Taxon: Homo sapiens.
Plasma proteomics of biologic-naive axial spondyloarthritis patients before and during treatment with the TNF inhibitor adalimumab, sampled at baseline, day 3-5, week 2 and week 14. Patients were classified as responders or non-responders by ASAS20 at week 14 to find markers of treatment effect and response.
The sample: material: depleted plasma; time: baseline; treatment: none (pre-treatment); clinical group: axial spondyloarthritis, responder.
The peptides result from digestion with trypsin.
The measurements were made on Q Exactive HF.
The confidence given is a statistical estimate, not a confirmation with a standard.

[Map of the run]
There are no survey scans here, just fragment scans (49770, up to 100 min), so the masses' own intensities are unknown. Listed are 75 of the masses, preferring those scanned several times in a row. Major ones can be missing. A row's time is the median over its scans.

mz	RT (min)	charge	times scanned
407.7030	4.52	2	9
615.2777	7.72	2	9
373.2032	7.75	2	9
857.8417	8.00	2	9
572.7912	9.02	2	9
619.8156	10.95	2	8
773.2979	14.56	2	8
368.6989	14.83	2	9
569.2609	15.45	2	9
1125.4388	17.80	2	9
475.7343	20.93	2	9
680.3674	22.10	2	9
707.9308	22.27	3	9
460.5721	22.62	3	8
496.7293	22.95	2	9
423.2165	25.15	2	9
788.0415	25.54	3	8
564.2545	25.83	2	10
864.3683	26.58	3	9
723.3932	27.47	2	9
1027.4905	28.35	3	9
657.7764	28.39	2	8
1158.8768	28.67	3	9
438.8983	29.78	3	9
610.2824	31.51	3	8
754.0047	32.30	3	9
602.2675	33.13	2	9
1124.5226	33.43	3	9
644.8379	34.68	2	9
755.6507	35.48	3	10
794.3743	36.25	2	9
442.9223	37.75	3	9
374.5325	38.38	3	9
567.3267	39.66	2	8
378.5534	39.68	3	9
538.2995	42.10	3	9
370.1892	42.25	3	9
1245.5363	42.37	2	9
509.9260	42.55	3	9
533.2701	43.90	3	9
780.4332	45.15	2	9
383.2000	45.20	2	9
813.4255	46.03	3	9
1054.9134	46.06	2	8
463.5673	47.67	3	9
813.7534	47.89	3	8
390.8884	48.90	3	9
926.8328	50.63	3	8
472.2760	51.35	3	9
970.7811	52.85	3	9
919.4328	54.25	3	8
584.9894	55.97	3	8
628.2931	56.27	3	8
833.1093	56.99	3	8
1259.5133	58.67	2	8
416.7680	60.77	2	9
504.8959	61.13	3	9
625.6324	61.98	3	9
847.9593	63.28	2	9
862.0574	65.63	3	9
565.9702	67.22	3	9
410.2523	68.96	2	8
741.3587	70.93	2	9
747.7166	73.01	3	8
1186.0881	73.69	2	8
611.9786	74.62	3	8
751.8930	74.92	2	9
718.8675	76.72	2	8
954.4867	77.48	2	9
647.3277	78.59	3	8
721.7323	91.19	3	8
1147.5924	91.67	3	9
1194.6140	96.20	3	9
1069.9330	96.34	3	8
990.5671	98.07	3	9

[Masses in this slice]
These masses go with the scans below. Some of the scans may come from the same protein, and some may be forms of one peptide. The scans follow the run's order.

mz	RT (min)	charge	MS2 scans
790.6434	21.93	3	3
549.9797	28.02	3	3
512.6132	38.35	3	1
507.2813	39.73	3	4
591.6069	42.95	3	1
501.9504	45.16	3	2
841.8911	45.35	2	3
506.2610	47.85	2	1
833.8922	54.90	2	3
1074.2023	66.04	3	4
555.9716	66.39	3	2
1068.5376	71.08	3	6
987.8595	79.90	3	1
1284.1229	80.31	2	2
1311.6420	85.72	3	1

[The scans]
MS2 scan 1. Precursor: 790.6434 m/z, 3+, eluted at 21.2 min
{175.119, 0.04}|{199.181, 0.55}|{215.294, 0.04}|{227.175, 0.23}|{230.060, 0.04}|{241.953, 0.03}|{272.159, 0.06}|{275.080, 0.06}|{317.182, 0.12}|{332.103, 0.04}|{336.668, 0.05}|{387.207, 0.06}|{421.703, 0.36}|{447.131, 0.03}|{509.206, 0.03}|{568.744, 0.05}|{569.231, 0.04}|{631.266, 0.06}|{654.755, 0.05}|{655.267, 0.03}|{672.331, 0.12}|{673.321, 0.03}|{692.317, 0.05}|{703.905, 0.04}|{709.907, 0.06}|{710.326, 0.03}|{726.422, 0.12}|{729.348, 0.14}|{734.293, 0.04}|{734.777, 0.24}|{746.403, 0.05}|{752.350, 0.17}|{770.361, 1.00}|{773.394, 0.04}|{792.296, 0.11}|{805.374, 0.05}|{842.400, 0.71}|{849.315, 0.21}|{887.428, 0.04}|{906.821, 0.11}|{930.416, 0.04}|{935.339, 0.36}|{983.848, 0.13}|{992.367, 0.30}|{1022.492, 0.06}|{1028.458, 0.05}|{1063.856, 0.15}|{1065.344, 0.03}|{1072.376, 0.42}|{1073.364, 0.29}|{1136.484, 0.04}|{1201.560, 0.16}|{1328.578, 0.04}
Explained peaks: 175.119 = y1 +R, 805.374 = y6, 1136.484 = y9 +Q(deam)SD, 568.744 = y9 2+, 654.755 = y11 2+ +GD, 734.777 = y12 2+ +C(cam), 792.296 = y13 2+ +D, 849.315 = y14 2+ +N, 906.821 = y15 2+ +D, 935.339 = y16 2+ +G, 992.367 = y17 2+ +N, 1072.376 = y18 2+ +C(cam), 227.175 = b2 +LL, 387.207 = b3 +C(cam), 983.848 = y17-NH3 2+, 1063.856 = y18-NH3 2+, 199.181 = a2, 275.080 = internal C(cam)N, 332.103 = internal C(cam)NG, 447.131 = internal C(cam)NGD
ID: LLC(cam)NGDNDC(cam)GDQ(deam)SDEANC(cam)RR
Reliability: 90%
Protein: Complement component C8 beta chain (C8B, P07358)

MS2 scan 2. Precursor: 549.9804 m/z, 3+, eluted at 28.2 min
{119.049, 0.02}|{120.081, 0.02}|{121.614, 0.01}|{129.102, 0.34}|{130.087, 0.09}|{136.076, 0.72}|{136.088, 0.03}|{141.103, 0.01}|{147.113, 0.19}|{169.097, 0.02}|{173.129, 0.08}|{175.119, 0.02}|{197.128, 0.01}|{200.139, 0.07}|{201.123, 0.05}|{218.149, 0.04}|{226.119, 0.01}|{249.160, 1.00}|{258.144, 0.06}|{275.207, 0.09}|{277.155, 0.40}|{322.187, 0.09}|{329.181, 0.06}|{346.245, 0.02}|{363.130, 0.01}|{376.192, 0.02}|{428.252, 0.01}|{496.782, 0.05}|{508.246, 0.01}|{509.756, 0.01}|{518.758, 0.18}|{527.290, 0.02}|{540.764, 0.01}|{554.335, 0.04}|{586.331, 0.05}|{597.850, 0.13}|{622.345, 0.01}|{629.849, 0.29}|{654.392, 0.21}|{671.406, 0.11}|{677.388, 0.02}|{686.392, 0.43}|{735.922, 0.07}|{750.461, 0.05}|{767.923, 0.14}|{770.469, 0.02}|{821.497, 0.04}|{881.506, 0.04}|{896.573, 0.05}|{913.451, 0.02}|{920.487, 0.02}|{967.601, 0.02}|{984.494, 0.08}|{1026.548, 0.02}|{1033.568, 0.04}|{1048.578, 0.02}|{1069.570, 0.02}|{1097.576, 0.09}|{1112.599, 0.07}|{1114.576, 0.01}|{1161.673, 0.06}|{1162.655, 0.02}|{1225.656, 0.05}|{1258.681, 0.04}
Explained peaks: 147.113 = y1 +K, 275.207 = y2 +K, 346.245 = y3 +A, 896.573 = y8, 967.601 = y9 +A, 586.331 = y11 2+ +GM(ox), 1258.681 = y12 +S, 629.849 = y12 2+, 686.392 = y13 2+ +I, 767.923 = y14 2+ +Y, 277.155 = b2 +IY, 129.102 = y1-H2O, 130.087 = y1-NH3, 554.335 = y11-CH4SO 2+, 597.850 = y12-CH4SO 2+, 654.392 = y13-CH4SO 2+, 677.388 = y13-H2O 2+, 735.922 = y14-CH4SO 2+, 249.160 = a2, 141.103 = internal AP-CO, 169.097 = internal AP, 173.129 = internal IS-CO, 200.139 = internal AK, 201.123 = internal IS, 258.144 = internal ISG, 363.130 = internal SGM(ox)A, 136.076 = immonium Y
ID: IYISGM(ox)APRPSLAKK
Reliability: 99%
Protein: Vitronectin (VTN, P04004)

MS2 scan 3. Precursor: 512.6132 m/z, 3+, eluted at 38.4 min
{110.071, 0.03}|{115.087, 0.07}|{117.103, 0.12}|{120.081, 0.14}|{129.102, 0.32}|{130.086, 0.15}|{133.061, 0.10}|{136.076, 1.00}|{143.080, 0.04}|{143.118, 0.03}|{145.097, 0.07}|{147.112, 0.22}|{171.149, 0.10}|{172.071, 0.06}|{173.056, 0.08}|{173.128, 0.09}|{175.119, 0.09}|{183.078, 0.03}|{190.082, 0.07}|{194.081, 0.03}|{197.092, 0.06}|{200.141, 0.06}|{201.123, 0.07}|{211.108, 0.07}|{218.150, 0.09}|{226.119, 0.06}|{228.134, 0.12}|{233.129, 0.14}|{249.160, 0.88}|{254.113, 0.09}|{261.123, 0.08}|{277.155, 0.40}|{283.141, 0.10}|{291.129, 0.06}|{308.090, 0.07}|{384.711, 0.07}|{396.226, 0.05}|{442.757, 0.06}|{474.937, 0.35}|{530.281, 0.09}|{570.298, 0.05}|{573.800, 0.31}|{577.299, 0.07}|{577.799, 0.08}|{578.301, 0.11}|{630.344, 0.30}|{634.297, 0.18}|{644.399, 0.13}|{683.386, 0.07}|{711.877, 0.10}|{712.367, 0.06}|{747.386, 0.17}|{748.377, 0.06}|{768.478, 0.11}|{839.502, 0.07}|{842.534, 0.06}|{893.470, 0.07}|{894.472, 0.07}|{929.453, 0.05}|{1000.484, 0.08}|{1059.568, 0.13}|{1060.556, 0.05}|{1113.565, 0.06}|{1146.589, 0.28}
Compared with scan 2, the neutral mass is about 112.10 Da lighter. Recurring here: that scan's b2 and y1. Shifted by that mass, divided by the ion's charge: scan 2's y11 2+ to 530.281 (y10 2+ here), y12 to 1146.589 (y11 here), y12 2+ to 573.800 (y11 2+ here), y13 2+ to 630.344 (y12 2+ here), y14 2+ to 711.877 (y13 2+ here).
Explained peaks: 147.112 = y1 +K, 218.150 = y2 +A, 768.478 = y7, 839.502 = y8 +A, 1059.568 = y10 +GM(diox), 530.281 = y10 2+, 1146.589 = y11 +S, 573.800 = y11 2+, 630.344 = y12 2+ +I, 711.877 = y13 2+ +Y, 277.155 = b2 +IY, 129.102 = y1-H2O, 130.086 = y1-NH3, 200.141 = y2-H2O, 201.123 = y2-NH3, 249.160 = a2, 308.090 = internal SGM(diox), 136.076 = immonium Y
ID: IYISGM(diox)APRPSLAK
Reliability: 90%
Protein: Vitronectin (VTN, P04004)

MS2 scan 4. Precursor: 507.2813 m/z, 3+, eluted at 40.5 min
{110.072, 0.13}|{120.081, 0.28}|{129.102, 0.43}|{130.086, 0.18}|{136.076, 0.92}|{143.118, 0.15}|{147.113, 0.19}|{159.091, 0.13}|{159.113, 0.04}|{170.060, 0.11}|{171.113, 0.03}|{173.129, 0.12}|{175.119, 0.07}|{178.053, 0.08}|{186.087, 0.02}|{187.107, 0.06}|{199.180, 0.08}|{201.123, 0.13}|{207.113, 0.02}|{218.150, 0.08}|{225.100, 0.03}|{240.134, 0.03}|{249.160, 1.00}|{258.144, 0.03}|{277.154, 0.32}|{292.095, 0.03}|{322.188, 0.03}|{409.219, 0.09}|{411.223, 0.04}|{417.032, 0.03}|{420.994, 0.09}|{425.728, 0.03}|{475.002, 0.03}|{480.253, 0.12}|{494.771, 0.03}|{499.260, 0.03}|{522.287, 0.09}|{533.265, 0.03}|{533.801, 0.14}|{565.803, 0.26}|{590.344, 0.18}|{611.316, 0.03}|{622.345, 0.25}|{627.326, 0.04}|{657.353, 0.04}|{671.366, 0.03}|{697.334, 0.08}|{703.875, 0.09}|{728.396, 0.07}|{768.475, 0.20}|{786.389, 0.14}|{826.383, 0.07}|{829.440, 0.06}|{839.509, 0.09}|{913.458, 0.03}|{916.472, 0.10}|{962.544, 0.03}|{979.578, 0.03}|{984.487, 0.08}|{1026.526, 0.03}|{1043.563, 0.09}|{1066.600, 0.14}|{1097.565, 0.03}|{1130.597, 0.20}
Against scan 2, the neutral mass is about 128.10 Da lighter. Recurring here: scan 2's b2 and y1. Moved by the same mass, divided by the ion's charge: that scan's y3 to 218.150 (y2 here), y8 to 768.475 (y7 here), y9 to 839.509 (y8 here), y11 2+ to 522.287 (y10 2+ here), y12 to 1130.597 (y11 here).
Explained peaks: 147.113 = y1 +K, 218.150 = y2 +A, 768.475 = y7, 839.509 = y8 +A, 1043.563 = y10 +GM(ox), 522.287 = y10 2+, 1130.597 = y11 +S, 565.803 = y11 2+, 622.345 = y12 2+ +I, 703.875 = y13 2+ +Y, 277.154 = b2 +IY, 129.102 = y1-H2O, 130.086 = y1-NH3, 201.123 = y2-NH3, 1066.600 = y11-CH4SO, 533.801 = y11-CH4SO 2+, 590.344 = y12-CH4SO 2+, 249.160 = a2, 240.134 = internal ISG-H2O, 258.144 = internal ISG, 292.095 = internal SGM(ox), 136.076 = immonium Y
ID: IYISGM(ox)APRPSLAK
Reliability: 99%
Protein: Vitronectin (VTN, P04004)

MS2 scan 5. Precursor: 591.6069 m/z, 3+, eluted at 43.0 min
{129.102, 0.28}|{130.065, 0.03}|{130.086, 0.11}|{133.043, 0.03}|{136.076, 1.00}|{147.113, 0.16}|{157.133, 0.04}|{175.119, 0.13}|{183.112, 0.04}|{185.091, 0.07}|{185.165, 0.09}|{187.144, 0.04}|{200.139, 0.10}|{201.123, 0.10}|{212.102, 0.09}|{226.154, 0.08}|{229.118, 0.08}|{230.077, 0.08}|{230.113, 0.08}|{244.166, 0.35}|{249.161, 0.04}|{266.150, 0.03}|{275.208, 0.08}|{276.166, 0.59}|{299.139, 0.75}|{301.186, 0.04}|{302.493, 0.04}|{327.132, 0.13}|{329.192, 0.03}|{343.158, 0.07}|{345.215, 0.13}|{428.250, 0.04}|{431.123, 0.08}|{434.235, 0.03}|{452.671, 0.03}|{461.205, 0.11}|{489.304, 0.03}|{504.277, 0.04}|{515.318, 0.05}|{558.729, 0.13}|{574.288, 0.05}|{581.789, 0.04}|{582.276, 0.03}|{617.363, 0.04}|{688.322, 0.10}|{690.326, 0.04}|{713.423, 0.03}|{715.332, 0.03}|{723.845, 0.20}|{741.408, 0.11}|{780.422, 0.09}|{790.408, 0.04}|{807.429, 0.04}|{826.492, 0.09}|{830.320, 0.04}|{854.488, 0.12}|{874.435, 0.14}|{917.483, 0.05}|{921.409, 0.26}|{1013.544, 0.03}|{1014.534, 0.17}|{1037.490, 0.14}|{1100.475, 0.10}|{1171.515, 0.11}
Explained peaks: 175.119 = y1 +R, 276.166 = y2 +T, 504.277 = y4 +LN(deam), 617.363 = y5 +I, 780.422 = y6 +Y, 917.483 = y7 +H, 1014.534 = y8 +P, 688.322 = y12 2+, 723.845 = y13 2+ +A, 327.132 = b2 +YY, 715.332 = y13-NH3 2+, 299.139 = a2, 185.091 = internal SP, 201.123 = internal LN(deam)-CO, 229.118 = internal LN(deam), 133.043 = immonium C(cam), 136.076 = immonium Y
ID: YYAGGC(cam)SPHYILN(deam)TR
Reliability: 99%
Protein: Complement component C8 beta chain (C8B, P07358)

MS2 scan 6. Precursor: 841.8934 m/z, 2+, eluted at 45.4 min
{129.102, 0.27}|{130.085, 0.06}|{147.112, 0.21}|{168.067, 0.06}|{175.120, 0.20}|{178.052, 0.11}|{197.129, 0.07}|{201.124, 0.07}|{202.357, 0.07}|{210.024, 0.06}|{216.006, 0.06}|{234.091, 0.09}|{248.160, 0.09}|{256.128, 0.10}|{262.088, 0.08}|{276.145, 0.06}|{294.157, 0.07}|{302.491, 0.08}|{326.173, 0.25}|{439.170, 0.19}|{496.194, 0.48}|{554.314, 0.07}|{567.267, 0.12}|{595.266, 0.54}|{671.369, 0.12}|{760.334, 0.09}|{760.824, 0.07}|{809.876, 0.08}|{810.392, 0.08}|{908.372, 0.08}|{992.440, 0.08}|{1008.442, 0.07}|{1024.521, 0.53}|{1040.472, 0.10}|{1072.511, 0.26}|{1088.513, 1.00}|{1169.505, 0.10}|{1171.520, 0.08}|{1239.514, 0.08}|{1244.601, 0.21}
Explained peaks: 175.120 = y1 +R, 1088.513 = y11, 1244.601 = y13 +GV, 439.170 = b3 +DWH, 496.194 = b4 +G, 595.266 = b5 +V, 1024.521 = y11-CH4SO, 567.267 = a5, 197.129 = internal VP, 294.157 = internal HGV
ID: DWHGVPGQVDAAM(ox)AGR
Reliability: 20%
Could also be: DWHGVP(ox)GQVDAAMAGR (prob. 15%)
The peaks do not settle the modification site.
Protein: Vitronectin (VTN, P04004), if the peptide is right

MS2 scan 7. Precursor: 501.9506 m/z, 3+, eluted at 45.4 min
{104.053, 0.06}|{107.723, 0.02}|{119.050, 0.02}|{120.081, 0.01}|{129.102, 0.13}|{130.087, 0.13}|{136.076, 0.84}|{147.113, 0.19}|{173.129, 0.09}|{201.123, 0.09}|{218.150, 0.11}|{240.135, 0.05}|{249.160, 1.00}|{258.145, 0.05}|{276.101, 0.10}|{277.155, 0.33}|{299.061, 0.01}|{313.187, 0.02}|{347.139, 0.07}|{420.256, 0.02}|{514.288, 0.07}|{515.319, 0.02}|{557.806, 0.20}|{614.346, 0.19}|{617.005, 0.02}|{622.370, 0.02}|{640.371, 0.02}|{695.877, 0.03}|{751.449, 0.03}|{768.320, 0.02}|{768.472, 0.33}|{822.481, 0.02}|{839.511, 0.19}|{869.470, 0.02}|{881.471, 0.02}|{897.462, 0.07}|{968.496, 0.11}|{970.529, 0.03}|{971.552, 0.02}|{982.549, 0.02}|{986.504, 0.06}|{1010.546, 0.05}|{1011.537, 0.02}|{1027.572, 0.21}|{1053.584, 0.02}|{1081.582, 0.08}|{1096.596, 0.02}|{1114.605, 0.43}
Compared with scan 4, this peptide measures about 15.99 Da lighter. The peaks in common include that scan's b2, y1, y2, y7 and y8. Moved by the same mass, divided by the ion's charge: scan 4's y10 to 1027.572, y10 2+ to 514.288, y11 to 1114.605, y11 2+ to 557.806, y12 2+ to 614.346.
Explained peaks: 147.113 = y1 +K, 218.150 = y2 +A, 515.319 = y5 +PSL, 768.472 = y7 +PR, 839.511 = y8 +A, 420.256 = y8 2+, 1027.572 = y10 +GM, 514.288 = y10 2+, 1114.605 = y11 +S, 557.806 = y11 2+, 614.346 = y12 2+ +I, 695.877 = y13 2+ +Y, 277.155 = b2 +IY, 129.102 = y1-H2O, 130.087 = y1-NH3, 201.123 = y2-NH3, 751.449 = y7-NH3, 822.481 = y8-NH3, 1010.546 = y10-NH3, 1096.596 = y11-H2O, 249.160 = a2, 240.135 = internal ISG-H2O, 258.145 = internal ISG, 276.101 = internal SGM, 347.139 = internal SGMA, 622.370 = internal PRPSLA, 104.053 = immonium M, 136.076 = immonium Y
ID: IYISGMAPRPSLAK
Reliability: 99%
Protein: Vitronectin (VTN, P04004)

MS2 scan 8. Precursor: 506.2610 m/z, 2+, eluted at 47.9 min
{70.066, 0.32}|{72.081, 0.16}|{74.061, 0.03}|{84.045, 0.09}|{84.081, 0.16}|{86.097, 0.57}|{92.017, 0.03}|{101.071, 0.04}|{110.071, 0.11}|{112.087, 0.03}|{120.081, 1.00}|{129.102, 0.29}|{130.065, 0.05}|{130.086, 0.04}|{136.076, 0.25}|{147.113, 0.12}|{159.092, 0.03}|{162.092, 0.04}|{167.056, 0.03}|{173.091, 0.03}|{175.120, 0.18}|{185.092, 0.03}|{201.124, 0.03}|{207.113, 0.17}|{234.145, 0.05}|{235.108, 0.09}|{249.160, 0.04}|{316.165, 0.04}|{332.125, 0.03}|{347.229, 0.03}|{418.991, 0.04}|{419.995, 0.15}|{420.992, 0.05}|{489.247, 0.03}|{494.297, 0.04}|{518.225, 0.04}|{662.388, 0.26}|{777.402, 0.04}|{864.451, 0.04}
Explained peaks: 147.113 = y1 +K, 234.145 = y2 +S, 347.229 = y3 +I, 494.297 = y4 +F, 662.388 = y6 +PA, 864.451 = y8 +SD, 235.108 = b2 +FS, 518.225 = b5 +DPA, 129.102 = y1-H2O, 130.086 = y1-NH3, 332.125 = b3-H2O, 207.113 = a2, 201.124 = internal IS, 316.165 = internal PAF, 70.066 = immonium P, 84.081 = immonium K-NH3, 86.097 = immonium L/I, 120.081 = immonium F
ID: FSDPAFISK
Reliability: 99%
Protein: Heparin cofactor 2 (SERPIND1, P05546)

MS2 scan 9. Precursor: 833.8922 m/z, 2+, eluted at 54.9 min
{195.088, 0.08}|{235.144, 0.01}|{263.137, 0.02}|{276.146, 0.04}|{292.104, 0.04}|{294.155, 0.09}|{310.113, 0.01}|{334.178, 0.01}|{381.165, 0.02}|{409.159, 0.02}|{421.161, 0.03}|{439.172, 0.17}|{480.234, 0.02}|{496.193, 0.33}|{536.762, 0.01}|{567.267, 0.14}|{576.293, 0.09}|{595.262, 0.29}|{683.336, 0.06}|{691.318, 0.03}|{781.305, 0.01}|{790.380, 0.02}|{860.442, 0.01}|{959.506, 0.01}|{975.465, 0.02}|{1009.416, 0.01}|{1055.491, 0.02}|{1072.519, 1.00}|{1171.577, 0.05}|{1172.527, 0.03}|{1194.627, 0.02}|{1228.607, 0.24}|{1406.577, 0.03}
Explained peaks: 576.293 = y6, 691.318 = y7 +D, 790.380 = y8 +V, 975.465 = y10 +GQ, 1072.519 = y11 +P, 536.762 = y11 2+, 1171.577 = y12 +V, 1228.607 = y13 +G, 683.336 = y14 2+ +H, 439.172 = b3 +DWH, 496.193 = b4 +G, 595.262 = b5 +V, 1055.491 = y11-NH3, 421.161 = b3-H2O, 567.267 = a5, 195.088 = internal HG, 294.155 = internal HGV, 381.165 = internal WHG, 480.234 = internal WHGV
ID: DWHGVPGQVDAAMAGR
Reliability: 99%
Protein: Vitronectin (VTN, P04004)

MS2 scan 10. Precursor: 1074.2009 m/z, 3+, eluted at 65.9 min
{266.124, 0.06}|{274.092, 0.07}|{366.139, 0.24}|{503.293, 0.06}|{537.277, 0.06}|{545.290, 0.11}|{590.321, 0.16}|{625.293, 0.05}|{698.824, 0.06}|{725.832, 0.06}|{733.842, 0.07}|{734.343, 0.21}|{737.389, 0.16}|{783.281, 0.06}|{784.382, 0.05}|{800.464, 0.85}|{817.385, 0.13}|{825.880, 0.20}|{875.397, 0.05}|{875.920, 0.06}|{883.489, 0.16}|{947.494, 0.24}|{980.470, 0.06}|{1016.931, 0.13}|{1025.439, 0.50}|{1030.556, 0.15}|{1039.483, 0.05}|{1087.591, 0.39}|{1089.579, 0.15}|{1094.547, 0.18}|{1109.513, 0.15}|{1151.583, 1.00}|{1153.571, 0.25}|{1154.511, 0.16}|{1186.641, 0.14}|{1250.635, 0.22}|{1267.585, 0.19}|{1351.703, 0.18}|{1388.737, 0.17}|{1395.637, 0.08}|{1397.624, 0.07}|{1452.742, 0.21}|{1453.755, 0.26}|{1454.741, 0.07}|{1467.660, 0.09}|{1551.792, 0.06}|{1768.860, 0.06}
Explained peaks: 503.293 = y4, 590.321 = y5 +S, 800.464 = y7 +PL, 947.494 = y8 +M(ox), 1094.547 = y9 +F, 1151.583 = y10 +G, 1250.635 = y11 +V, 1351.703 = y12 +T, 1452.742 = y13 +T, 1551.792 = y14 +V, 266.124 = b2 +HQ, 537.277 = b5 +GTI, 737.389 = b7 +TV, 980.470 = b9 +NE, 1109.513 = b10 +E, 1267.585 = b12 +GT, 1395.637 = b13 +Q, 733.842 = b14 2+ +A, 883.489 = y8-CH4SO, 1030.556 = y9-CH4SO, 1388.737 = y13-CH4SO, 625.293 = b12-H2O 2+, 825.880 = b16-H2O 2+, 875.920 = b17-NH3 2+, 734.343 = b14 2+ M+1, 1453.755 = y13 M+1
ID: HQGTITVNEEGTQATTVTTVGFM(ox)PLSTQVR via the M+1 peak
Reliability: 75%
Could also be: HQGTITVNEEGTQ(deam)ATTVTTVGFM(ox)PLSTQVR (prob. 10%)
Deamidation and a 13C precursor both add about 1 Da.
Protein: Heparin cofactor 2 (SERPIND1, P05546)

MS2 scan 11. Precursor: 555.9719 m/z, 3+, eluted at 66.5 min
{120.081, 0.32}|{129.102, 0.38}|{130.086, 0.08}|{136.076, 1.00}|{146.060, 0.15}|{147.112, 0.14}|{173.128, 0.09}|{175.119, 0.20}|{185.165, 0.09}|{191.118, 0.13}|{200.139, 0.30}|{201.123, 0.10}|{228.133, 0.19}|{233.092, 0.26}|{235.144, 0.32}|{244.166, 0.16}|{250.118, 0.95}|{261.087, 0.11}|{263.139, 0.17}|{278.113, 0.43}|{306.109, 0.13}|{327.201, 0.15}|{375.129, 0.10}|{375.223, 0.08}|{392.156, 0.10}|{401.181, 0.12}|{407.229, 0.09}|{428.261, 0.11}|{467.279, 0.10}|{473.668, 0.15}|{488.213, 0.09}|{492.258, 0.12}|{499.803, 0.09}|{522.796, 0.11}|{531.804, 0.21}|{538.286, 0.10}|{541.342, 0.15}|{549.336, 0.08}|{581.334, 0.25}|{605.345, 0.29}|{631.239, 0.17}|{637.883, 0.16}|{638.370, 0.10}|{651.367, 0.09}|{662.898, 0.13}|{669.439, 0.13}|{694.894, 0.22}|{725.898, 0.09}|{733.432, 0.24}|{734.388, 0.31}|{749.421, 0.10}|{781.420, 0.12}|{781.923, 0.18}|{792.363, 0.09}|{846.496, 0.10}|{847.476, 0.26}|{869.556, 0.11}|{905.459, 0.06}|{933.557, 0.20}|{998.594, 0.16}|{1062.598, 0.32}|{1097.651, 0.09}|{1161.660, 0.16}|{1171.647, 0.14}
Explained peaks: 175.119 = y1 +R, 492.258 = y4 +M(ox)GI, 605.345 = y5 +L, 733.432 = y6 +K, 933.557 = y8 +SL, 467.279 = y8 2+, 1062.598 = y9 +E, 531.804 = y9 2+, 1161.660 = y10 +V, 581.334 = y10 2+, 637.883 = y11 2+ +L, 694.894 = y12 2+ +N, 278.113 = b2 +NY, 392.156 = b3 +N, 428.261 = y4-CH4SO, 541.342 = y5-CH4SO, 669.439 = y6-CH4SO, 869.556 = y8-CH4SO, 998.594 = y9-CH4SO, 499.803 = y9-CH4SO 2+, 522.796 = y9-H2O 2+, 549.336 = y10-CH4SO 2+, 662.898 = y12-CH4SO 2+, 261.087 = b2-NH3, 375.129 = b3-NH3, 488.213 = b4-NH3, 250.118 = a2, 173.128 = internal SL-CO, 200.139 = internal NL-CO, 201.123 = internal SL, 228.133 = internal NL, 327.201 = internal NLV, 136.076 = immonium Y
ID: NYNLVESLKLM(ox)GIR
Reliability: 99%
Protein: Heparin cofactor 2 (SERPIND1, P05546)

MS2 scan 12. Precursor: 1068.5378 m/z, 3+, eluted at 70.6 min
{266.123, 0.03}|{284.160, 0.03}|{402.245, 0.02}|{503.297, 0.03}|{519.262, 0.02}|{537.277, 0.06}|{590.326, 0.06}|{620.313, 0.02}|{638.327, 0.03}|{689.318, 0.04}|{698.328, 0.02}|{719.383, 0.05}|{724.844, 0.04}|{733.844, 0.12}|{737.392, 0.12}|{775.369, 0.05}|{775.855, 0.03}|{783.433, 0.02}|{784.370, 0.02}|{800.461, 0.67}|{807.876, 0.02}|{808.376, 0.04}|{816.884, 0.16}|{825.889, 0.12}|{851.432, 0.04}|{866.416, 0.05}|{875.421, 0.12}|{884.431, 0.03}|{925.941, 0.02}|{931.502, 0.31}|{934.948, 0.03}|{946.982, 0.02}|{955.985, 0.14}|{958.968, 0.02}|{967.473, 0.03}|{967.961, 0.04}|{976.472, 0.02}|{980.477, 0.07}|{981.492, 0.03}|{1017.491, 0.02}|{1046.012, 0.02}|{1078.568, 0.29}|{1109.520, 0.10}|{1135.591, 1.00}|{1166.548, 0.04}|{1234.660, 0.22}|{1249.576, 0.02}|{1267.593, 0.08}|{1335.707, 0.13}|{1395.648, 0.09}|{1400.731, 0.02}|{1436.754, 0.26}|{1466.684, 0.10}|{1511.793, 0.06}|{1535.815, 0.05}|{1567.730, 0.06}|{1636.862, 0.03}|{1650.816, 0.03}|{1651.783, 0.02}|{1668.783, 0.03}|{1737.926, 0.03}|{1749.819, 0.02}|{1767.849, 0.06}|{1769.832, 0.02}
Explained peaks: 402.245 = y3 +QVR, 503.297 = y4 +T, 590.326 = y5 +S, 800.461 = y7 +PL, 931.502 = y8 +M, 1078.568 = y9 +F, 1135.591 = y10 +G, 1234.660 = y11 +V, 1335.707 = y12 +T, 1436.754 = y13 +T, 1535.815 = y14 +V, 1636.862 = y15 +T, 1737.926 = y16 +T, 266.123 = b2 +HQ, 537.277 = b5 +GTI, 638.327 = b6 +T, 737.392 = b7 +V, 851.432 = b8 +N, 980.477 = b9 +E, 1109.520 = b10 +E, 1166.548 = b11 +G, 1267.593 = b12 +T, 1395.648 = b13 +Q, 698.328 = b13 2+, 1466.684 = b14 +A, 733.844 = b14 2+, 1567.730 = b15 +T, 784.370 = b15 2+, 1668.783 = b16 +T, 1767.849 = b17 +V, 884.431 = b17 2+, 934.948 = b18 2+ +T, 783.433 = y7-NH3, 519.262 = b5-H2O, 620.313 = b6-H2O, 719.383 = b7-H2O, 1249.576 = b12-H2O, 689.318 = b13-H2O 2+, 724.844 = b14-H2O 2+, 775.369 = b15-H2O 2+, 775.855 = b15-NH3 2+, 825.889 = b16-H2O 2+, 875.421 = b17-H2O 2+, 925.941 = b18-H2O 2+, 976.472 = b19-H2O 2+
ID: HQGTITVNEEGTQATTVTTVGFMPLSTQVR
Reliability: 99%
Protein: Heparin cofactor 2 (SERPIND1, P05546)

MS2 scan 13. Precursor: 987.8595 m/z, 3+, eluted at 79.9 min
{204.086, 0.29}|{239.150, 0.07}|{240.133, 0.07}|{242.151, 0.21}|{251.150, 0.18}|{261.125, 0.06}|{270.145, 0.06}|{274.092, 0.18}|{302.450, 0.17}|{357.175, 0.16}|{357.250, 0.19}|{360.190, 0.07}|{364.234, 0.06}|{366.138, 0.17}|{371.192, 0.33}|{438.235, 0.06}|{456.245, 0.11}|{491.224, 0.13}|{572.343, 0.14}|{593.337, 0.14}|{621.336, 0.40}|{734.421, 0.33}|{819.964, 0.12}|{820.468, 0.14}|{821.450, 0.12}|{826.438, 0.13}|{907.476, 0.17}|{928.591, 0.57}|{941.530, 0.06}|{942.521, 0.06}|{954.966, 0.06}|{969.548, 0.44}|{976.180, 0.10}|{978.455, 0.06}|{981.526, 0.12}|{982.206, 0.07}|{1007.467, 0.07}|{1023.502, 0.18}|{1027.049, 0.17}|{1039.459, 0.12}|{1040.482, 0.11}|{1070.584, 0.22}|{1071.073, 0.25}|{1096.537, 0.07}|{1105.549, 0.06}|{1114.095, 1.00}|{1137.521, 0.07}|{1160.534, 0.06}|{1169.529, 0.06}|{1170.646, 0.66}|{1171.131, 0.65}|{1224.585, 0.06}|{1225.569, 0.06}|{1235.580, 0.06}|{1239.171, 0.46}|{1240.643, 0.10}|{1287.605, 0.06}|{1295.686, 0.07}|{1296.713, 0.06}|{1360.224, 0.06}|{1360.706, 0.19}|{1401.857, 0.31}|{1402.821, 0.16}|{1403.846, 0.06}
Explained peaks: 819.964 = y14 2+, 969.548 = y17 2+ +GLE, 1027.049 = y18 2+ +N(deam), 1070.584 = y19 2+ +S, 1114.095 = y20 2+ +S, 1170.646 = y21 2+ +L, 1239.171 = y22 2+ +H, 1295.686 = y23 2+ +L, 1360.224 = y24 2+ +E, 242.151 = b2 +LQ, 371.192 = b3 +E, 621.336 = b5 +LH, 734.421 = b6 +L, 821.450 = b7 +S, 1023.502 = b9 +SN(deam), 593.337 = a5, 981.526 = precursor-H2O 3+, 251.150 = internal LH, 364.234 = internal LHL, 820.468 = y14 2+ M+1
ID: LQELHLSSN(deam)GLESLSPEFLRPVPQLR via the M+1 peak
Reliability: 90%
Protein: Leucine-rich alpha-2-glycoprotein (LRG1, P02750)

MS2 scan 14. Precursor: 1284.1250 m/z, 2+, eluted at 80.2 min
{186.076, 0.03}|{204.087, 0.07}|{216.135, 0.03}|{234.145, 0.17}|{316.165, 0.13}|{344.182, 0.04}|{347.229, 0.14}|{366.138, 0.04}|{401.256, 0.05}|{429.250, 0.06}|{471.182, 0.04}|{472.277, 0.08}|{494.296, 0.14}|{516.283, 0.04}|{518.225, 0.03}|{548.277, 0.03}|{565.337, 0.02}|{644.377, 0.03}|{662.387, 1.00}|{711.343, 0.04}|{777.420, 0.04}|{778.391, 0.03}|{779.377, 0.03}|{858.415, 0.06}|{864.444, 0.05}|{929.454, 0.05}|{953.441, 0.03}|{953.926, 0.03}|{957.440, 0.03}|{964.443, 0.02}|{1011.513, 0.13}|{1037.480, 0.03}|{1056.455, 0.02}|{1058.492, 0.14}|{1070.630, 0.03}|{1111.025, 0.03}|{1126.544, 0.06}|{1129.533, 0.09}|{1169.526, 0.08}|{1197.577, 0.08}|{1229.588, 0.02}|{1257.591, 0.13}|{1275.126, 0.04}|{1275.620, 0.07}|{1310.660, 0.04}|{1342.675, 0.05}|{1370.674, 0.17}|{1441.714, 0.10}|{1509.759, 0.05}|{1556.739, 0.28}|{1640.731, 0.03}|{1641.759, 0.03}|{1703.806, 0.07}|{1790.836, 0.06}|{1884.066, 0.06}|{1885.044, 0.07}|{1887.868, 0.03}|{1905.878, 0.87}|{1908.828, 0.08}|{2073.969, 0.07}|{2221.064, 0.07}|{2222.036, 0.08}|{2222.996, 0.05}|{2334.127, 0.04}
Relative to scan 8, this peptide measures about 1555.73 Da heavier. The peaks in common include scan 8's y2, y3, y4, y6 and y8. Shifted by that mass: that scan's b2 to 1790.836 (b15 here), b5 to 2073.969 (b18 here).
Explained peaks: 234.145 = y2 +SK, 347.229 = y3 +I, 494.296 = y4 +F, 565.337 = y5 +A, 662.387 = y6 +P, 777.420 = y7 +D, 864.444 = y8 +S, 1011.513 = y9 +F, 1126.544 = y10 +D, 1197.577 = y11 +A, 1310.660 = y12 +I, 1509.759 = y14 +AQ, 548.277 = b4, 711.343 = b5 +Y, 858.415 = b6 +F, 929.454 = b7 +A, 1058.492 = b8 +E, 1129.533 = b9 +A, 1257.591 = b10 +Q, 1370.674 = b11 +I, 1441.714 = b12 +A, 1556.739 = b13 +D, 1703.806 = b14 +F, 1790.836 = b15 +S, 1905.878 = b16 +D, 953.441 = b16 2+, 2073.969 = b18 +PA, 1037.480 = b18 2+, 1111.025 = b19 2+ +F, 2334.127 = b20 +I, 216.135 = y2-H2O, 644.377 = y6-H2O, 1887.868 = b16-H2O, 1229.588 = a10, 1342.675 = a11, 1275.126 = precursor-H2O 2+, 1275.620 = precursor-NH3 2+, 316.165 = internal PAF, 429.250 = internal PAFI, 516.283 = internal PAFIS
ID: VREYYFAEAQIADFSDPAFISK
Reliability: 99%
Protein: Heparin cofactor 2 (SERPIND1, P05546)

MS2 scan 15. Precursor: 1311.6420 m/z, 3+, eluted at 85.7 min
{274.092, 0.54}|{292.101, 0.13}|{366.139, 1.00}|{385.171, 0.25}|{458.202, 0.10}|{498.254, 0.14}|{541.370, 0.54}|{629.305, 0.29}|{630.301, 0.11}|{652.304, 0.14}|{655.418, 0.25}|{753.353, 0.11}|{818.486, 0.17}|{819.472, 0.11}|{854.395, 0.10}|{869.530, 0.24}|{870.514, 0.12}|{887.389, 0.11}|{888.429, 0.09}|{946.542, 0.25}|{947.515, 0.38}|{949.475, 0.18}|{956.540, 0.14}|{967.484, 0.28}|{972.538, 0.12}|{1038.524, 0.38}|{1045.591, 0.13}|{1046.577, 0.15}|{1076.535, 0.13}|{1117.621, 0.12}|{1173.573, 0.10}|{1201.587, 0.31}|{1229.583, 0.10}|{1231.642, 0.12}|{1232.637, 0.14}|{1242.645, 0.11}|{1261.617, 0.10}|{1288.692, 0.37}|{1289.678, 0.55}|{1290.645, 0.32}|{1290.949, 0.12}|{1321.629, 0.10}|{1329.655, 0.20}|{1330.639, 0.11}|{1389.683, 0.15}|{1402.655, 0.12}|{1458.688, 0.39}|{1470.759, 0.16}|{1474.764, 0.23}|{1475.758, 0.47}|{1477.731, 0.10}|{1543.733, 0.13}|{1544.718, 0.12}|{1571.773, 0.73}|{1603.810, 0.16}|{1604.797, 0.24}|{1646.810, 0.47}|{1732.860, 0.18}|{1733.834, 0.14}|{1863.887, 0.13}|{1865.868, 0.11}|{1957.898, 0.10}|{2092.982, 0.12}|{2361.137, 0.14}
Explained peaks: 541.370 = y5, 655.418 = y6 +N, 818.486 = y7 +Y, 947.515 = y8 +Q(deam), 1046.577 = y9 +V, 1117.621 = y10 +A, 1232.637 = y11 +D, 1289.678 = y12 +G, 1475.758 = y13 +W, 1604.797 = y14 +E, 1732.860 = y15 +Q, 1863.887 = y16 +M, 2361.137 = y21, 652.304 = b7, 753.353 = b8 +T, 854.395 = b9 +T, 967.484 = b10 +L, 1038.524 = b11 +A, 1201.587 = b12 +Y, 1329.655 = b13 +Q, 1458.688 = b14 +E, 1571.773 = b15 +L, 949.475 = b10-H2O, 385.171 = internal PTAD, 498.254 = internal PTADL
ID: GGASEHITTLAYQELPTADLMQEWGDAVQ(deam)YNPAIIK via the M+1 peak
Reliability: 90%
Protein: Complement component C8 beta chain (C8B, P07358)

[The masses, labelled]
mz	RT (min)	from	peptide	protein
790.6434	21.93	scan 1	LLC(cam)NGDNDC(cam)GDQ(deam)SDEANC(cam)RR	C8B
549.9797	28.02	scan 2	IYISGM(ox)APRPSLAKK	VTN
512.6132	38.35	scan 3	IYISGM(diox)APRPSLAK	VTN
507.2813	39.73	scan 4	IYISGM(ox)APRPSLAK	VTN
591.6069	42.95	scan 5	YYAGGC(cam)SPHYILN(deam)TR	C8B
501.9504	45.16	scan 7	IYISGMAPRPSLAK	VTN
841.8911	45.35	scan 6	DWHGVPGQVDAAM(ox)AGR (only a guess)	VTN, if the peptide is right
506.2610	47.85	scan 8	FSDPAFISK	SERPIND1
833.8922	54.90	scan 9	DWHGVPGQVDAAMAGR	VTN
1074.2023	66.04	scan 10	HQGTITVNEEGTQATTVTTVGFM(ox)PLSTQVR via the M+1 peak (uncertain)	SERPIND1
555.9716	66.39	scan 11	NYNLVESLKLM(ox)GIR	SERPIND1
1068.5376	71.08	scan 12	HQGTITVNEEGTQATTVTTVGFMPLSTQVR	SERPIND1
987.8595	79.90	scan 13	LQELHLSSN(deam)GLESLSPEFLRPVPQLR via the M+1 peak	LRG1
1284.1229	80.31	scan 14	VREYYFAEAQIADFSDPAFISK	SERPIND1
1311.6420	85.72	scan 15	GGASEHITTLAYQELPTADLMQEWGDAVQ(deam)YNPAIIK via the M+1 peak	C8B

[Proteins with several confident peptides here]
- Scans 1, 5 and 15: 3 peptides of Complement component C8 beta chain (C8B, P07358). These scans cover residues 138-157, 195-209 and 429-464 of its 591 residues.
- Scans 2, 3, 4, 7 and 9: 3 peptides of Vitronectin (VTN, P04004). These scans cover residues 338-368 of its 478 residues. Scan 6 may belong here too.
- Scans 8, 10, 11, 12 and 14: 4 peptides of Heparin cofactor 2 (SERPIND1, P05546). These scans cover residues 240-261, 402-415 and 439-468 of its 499 residues.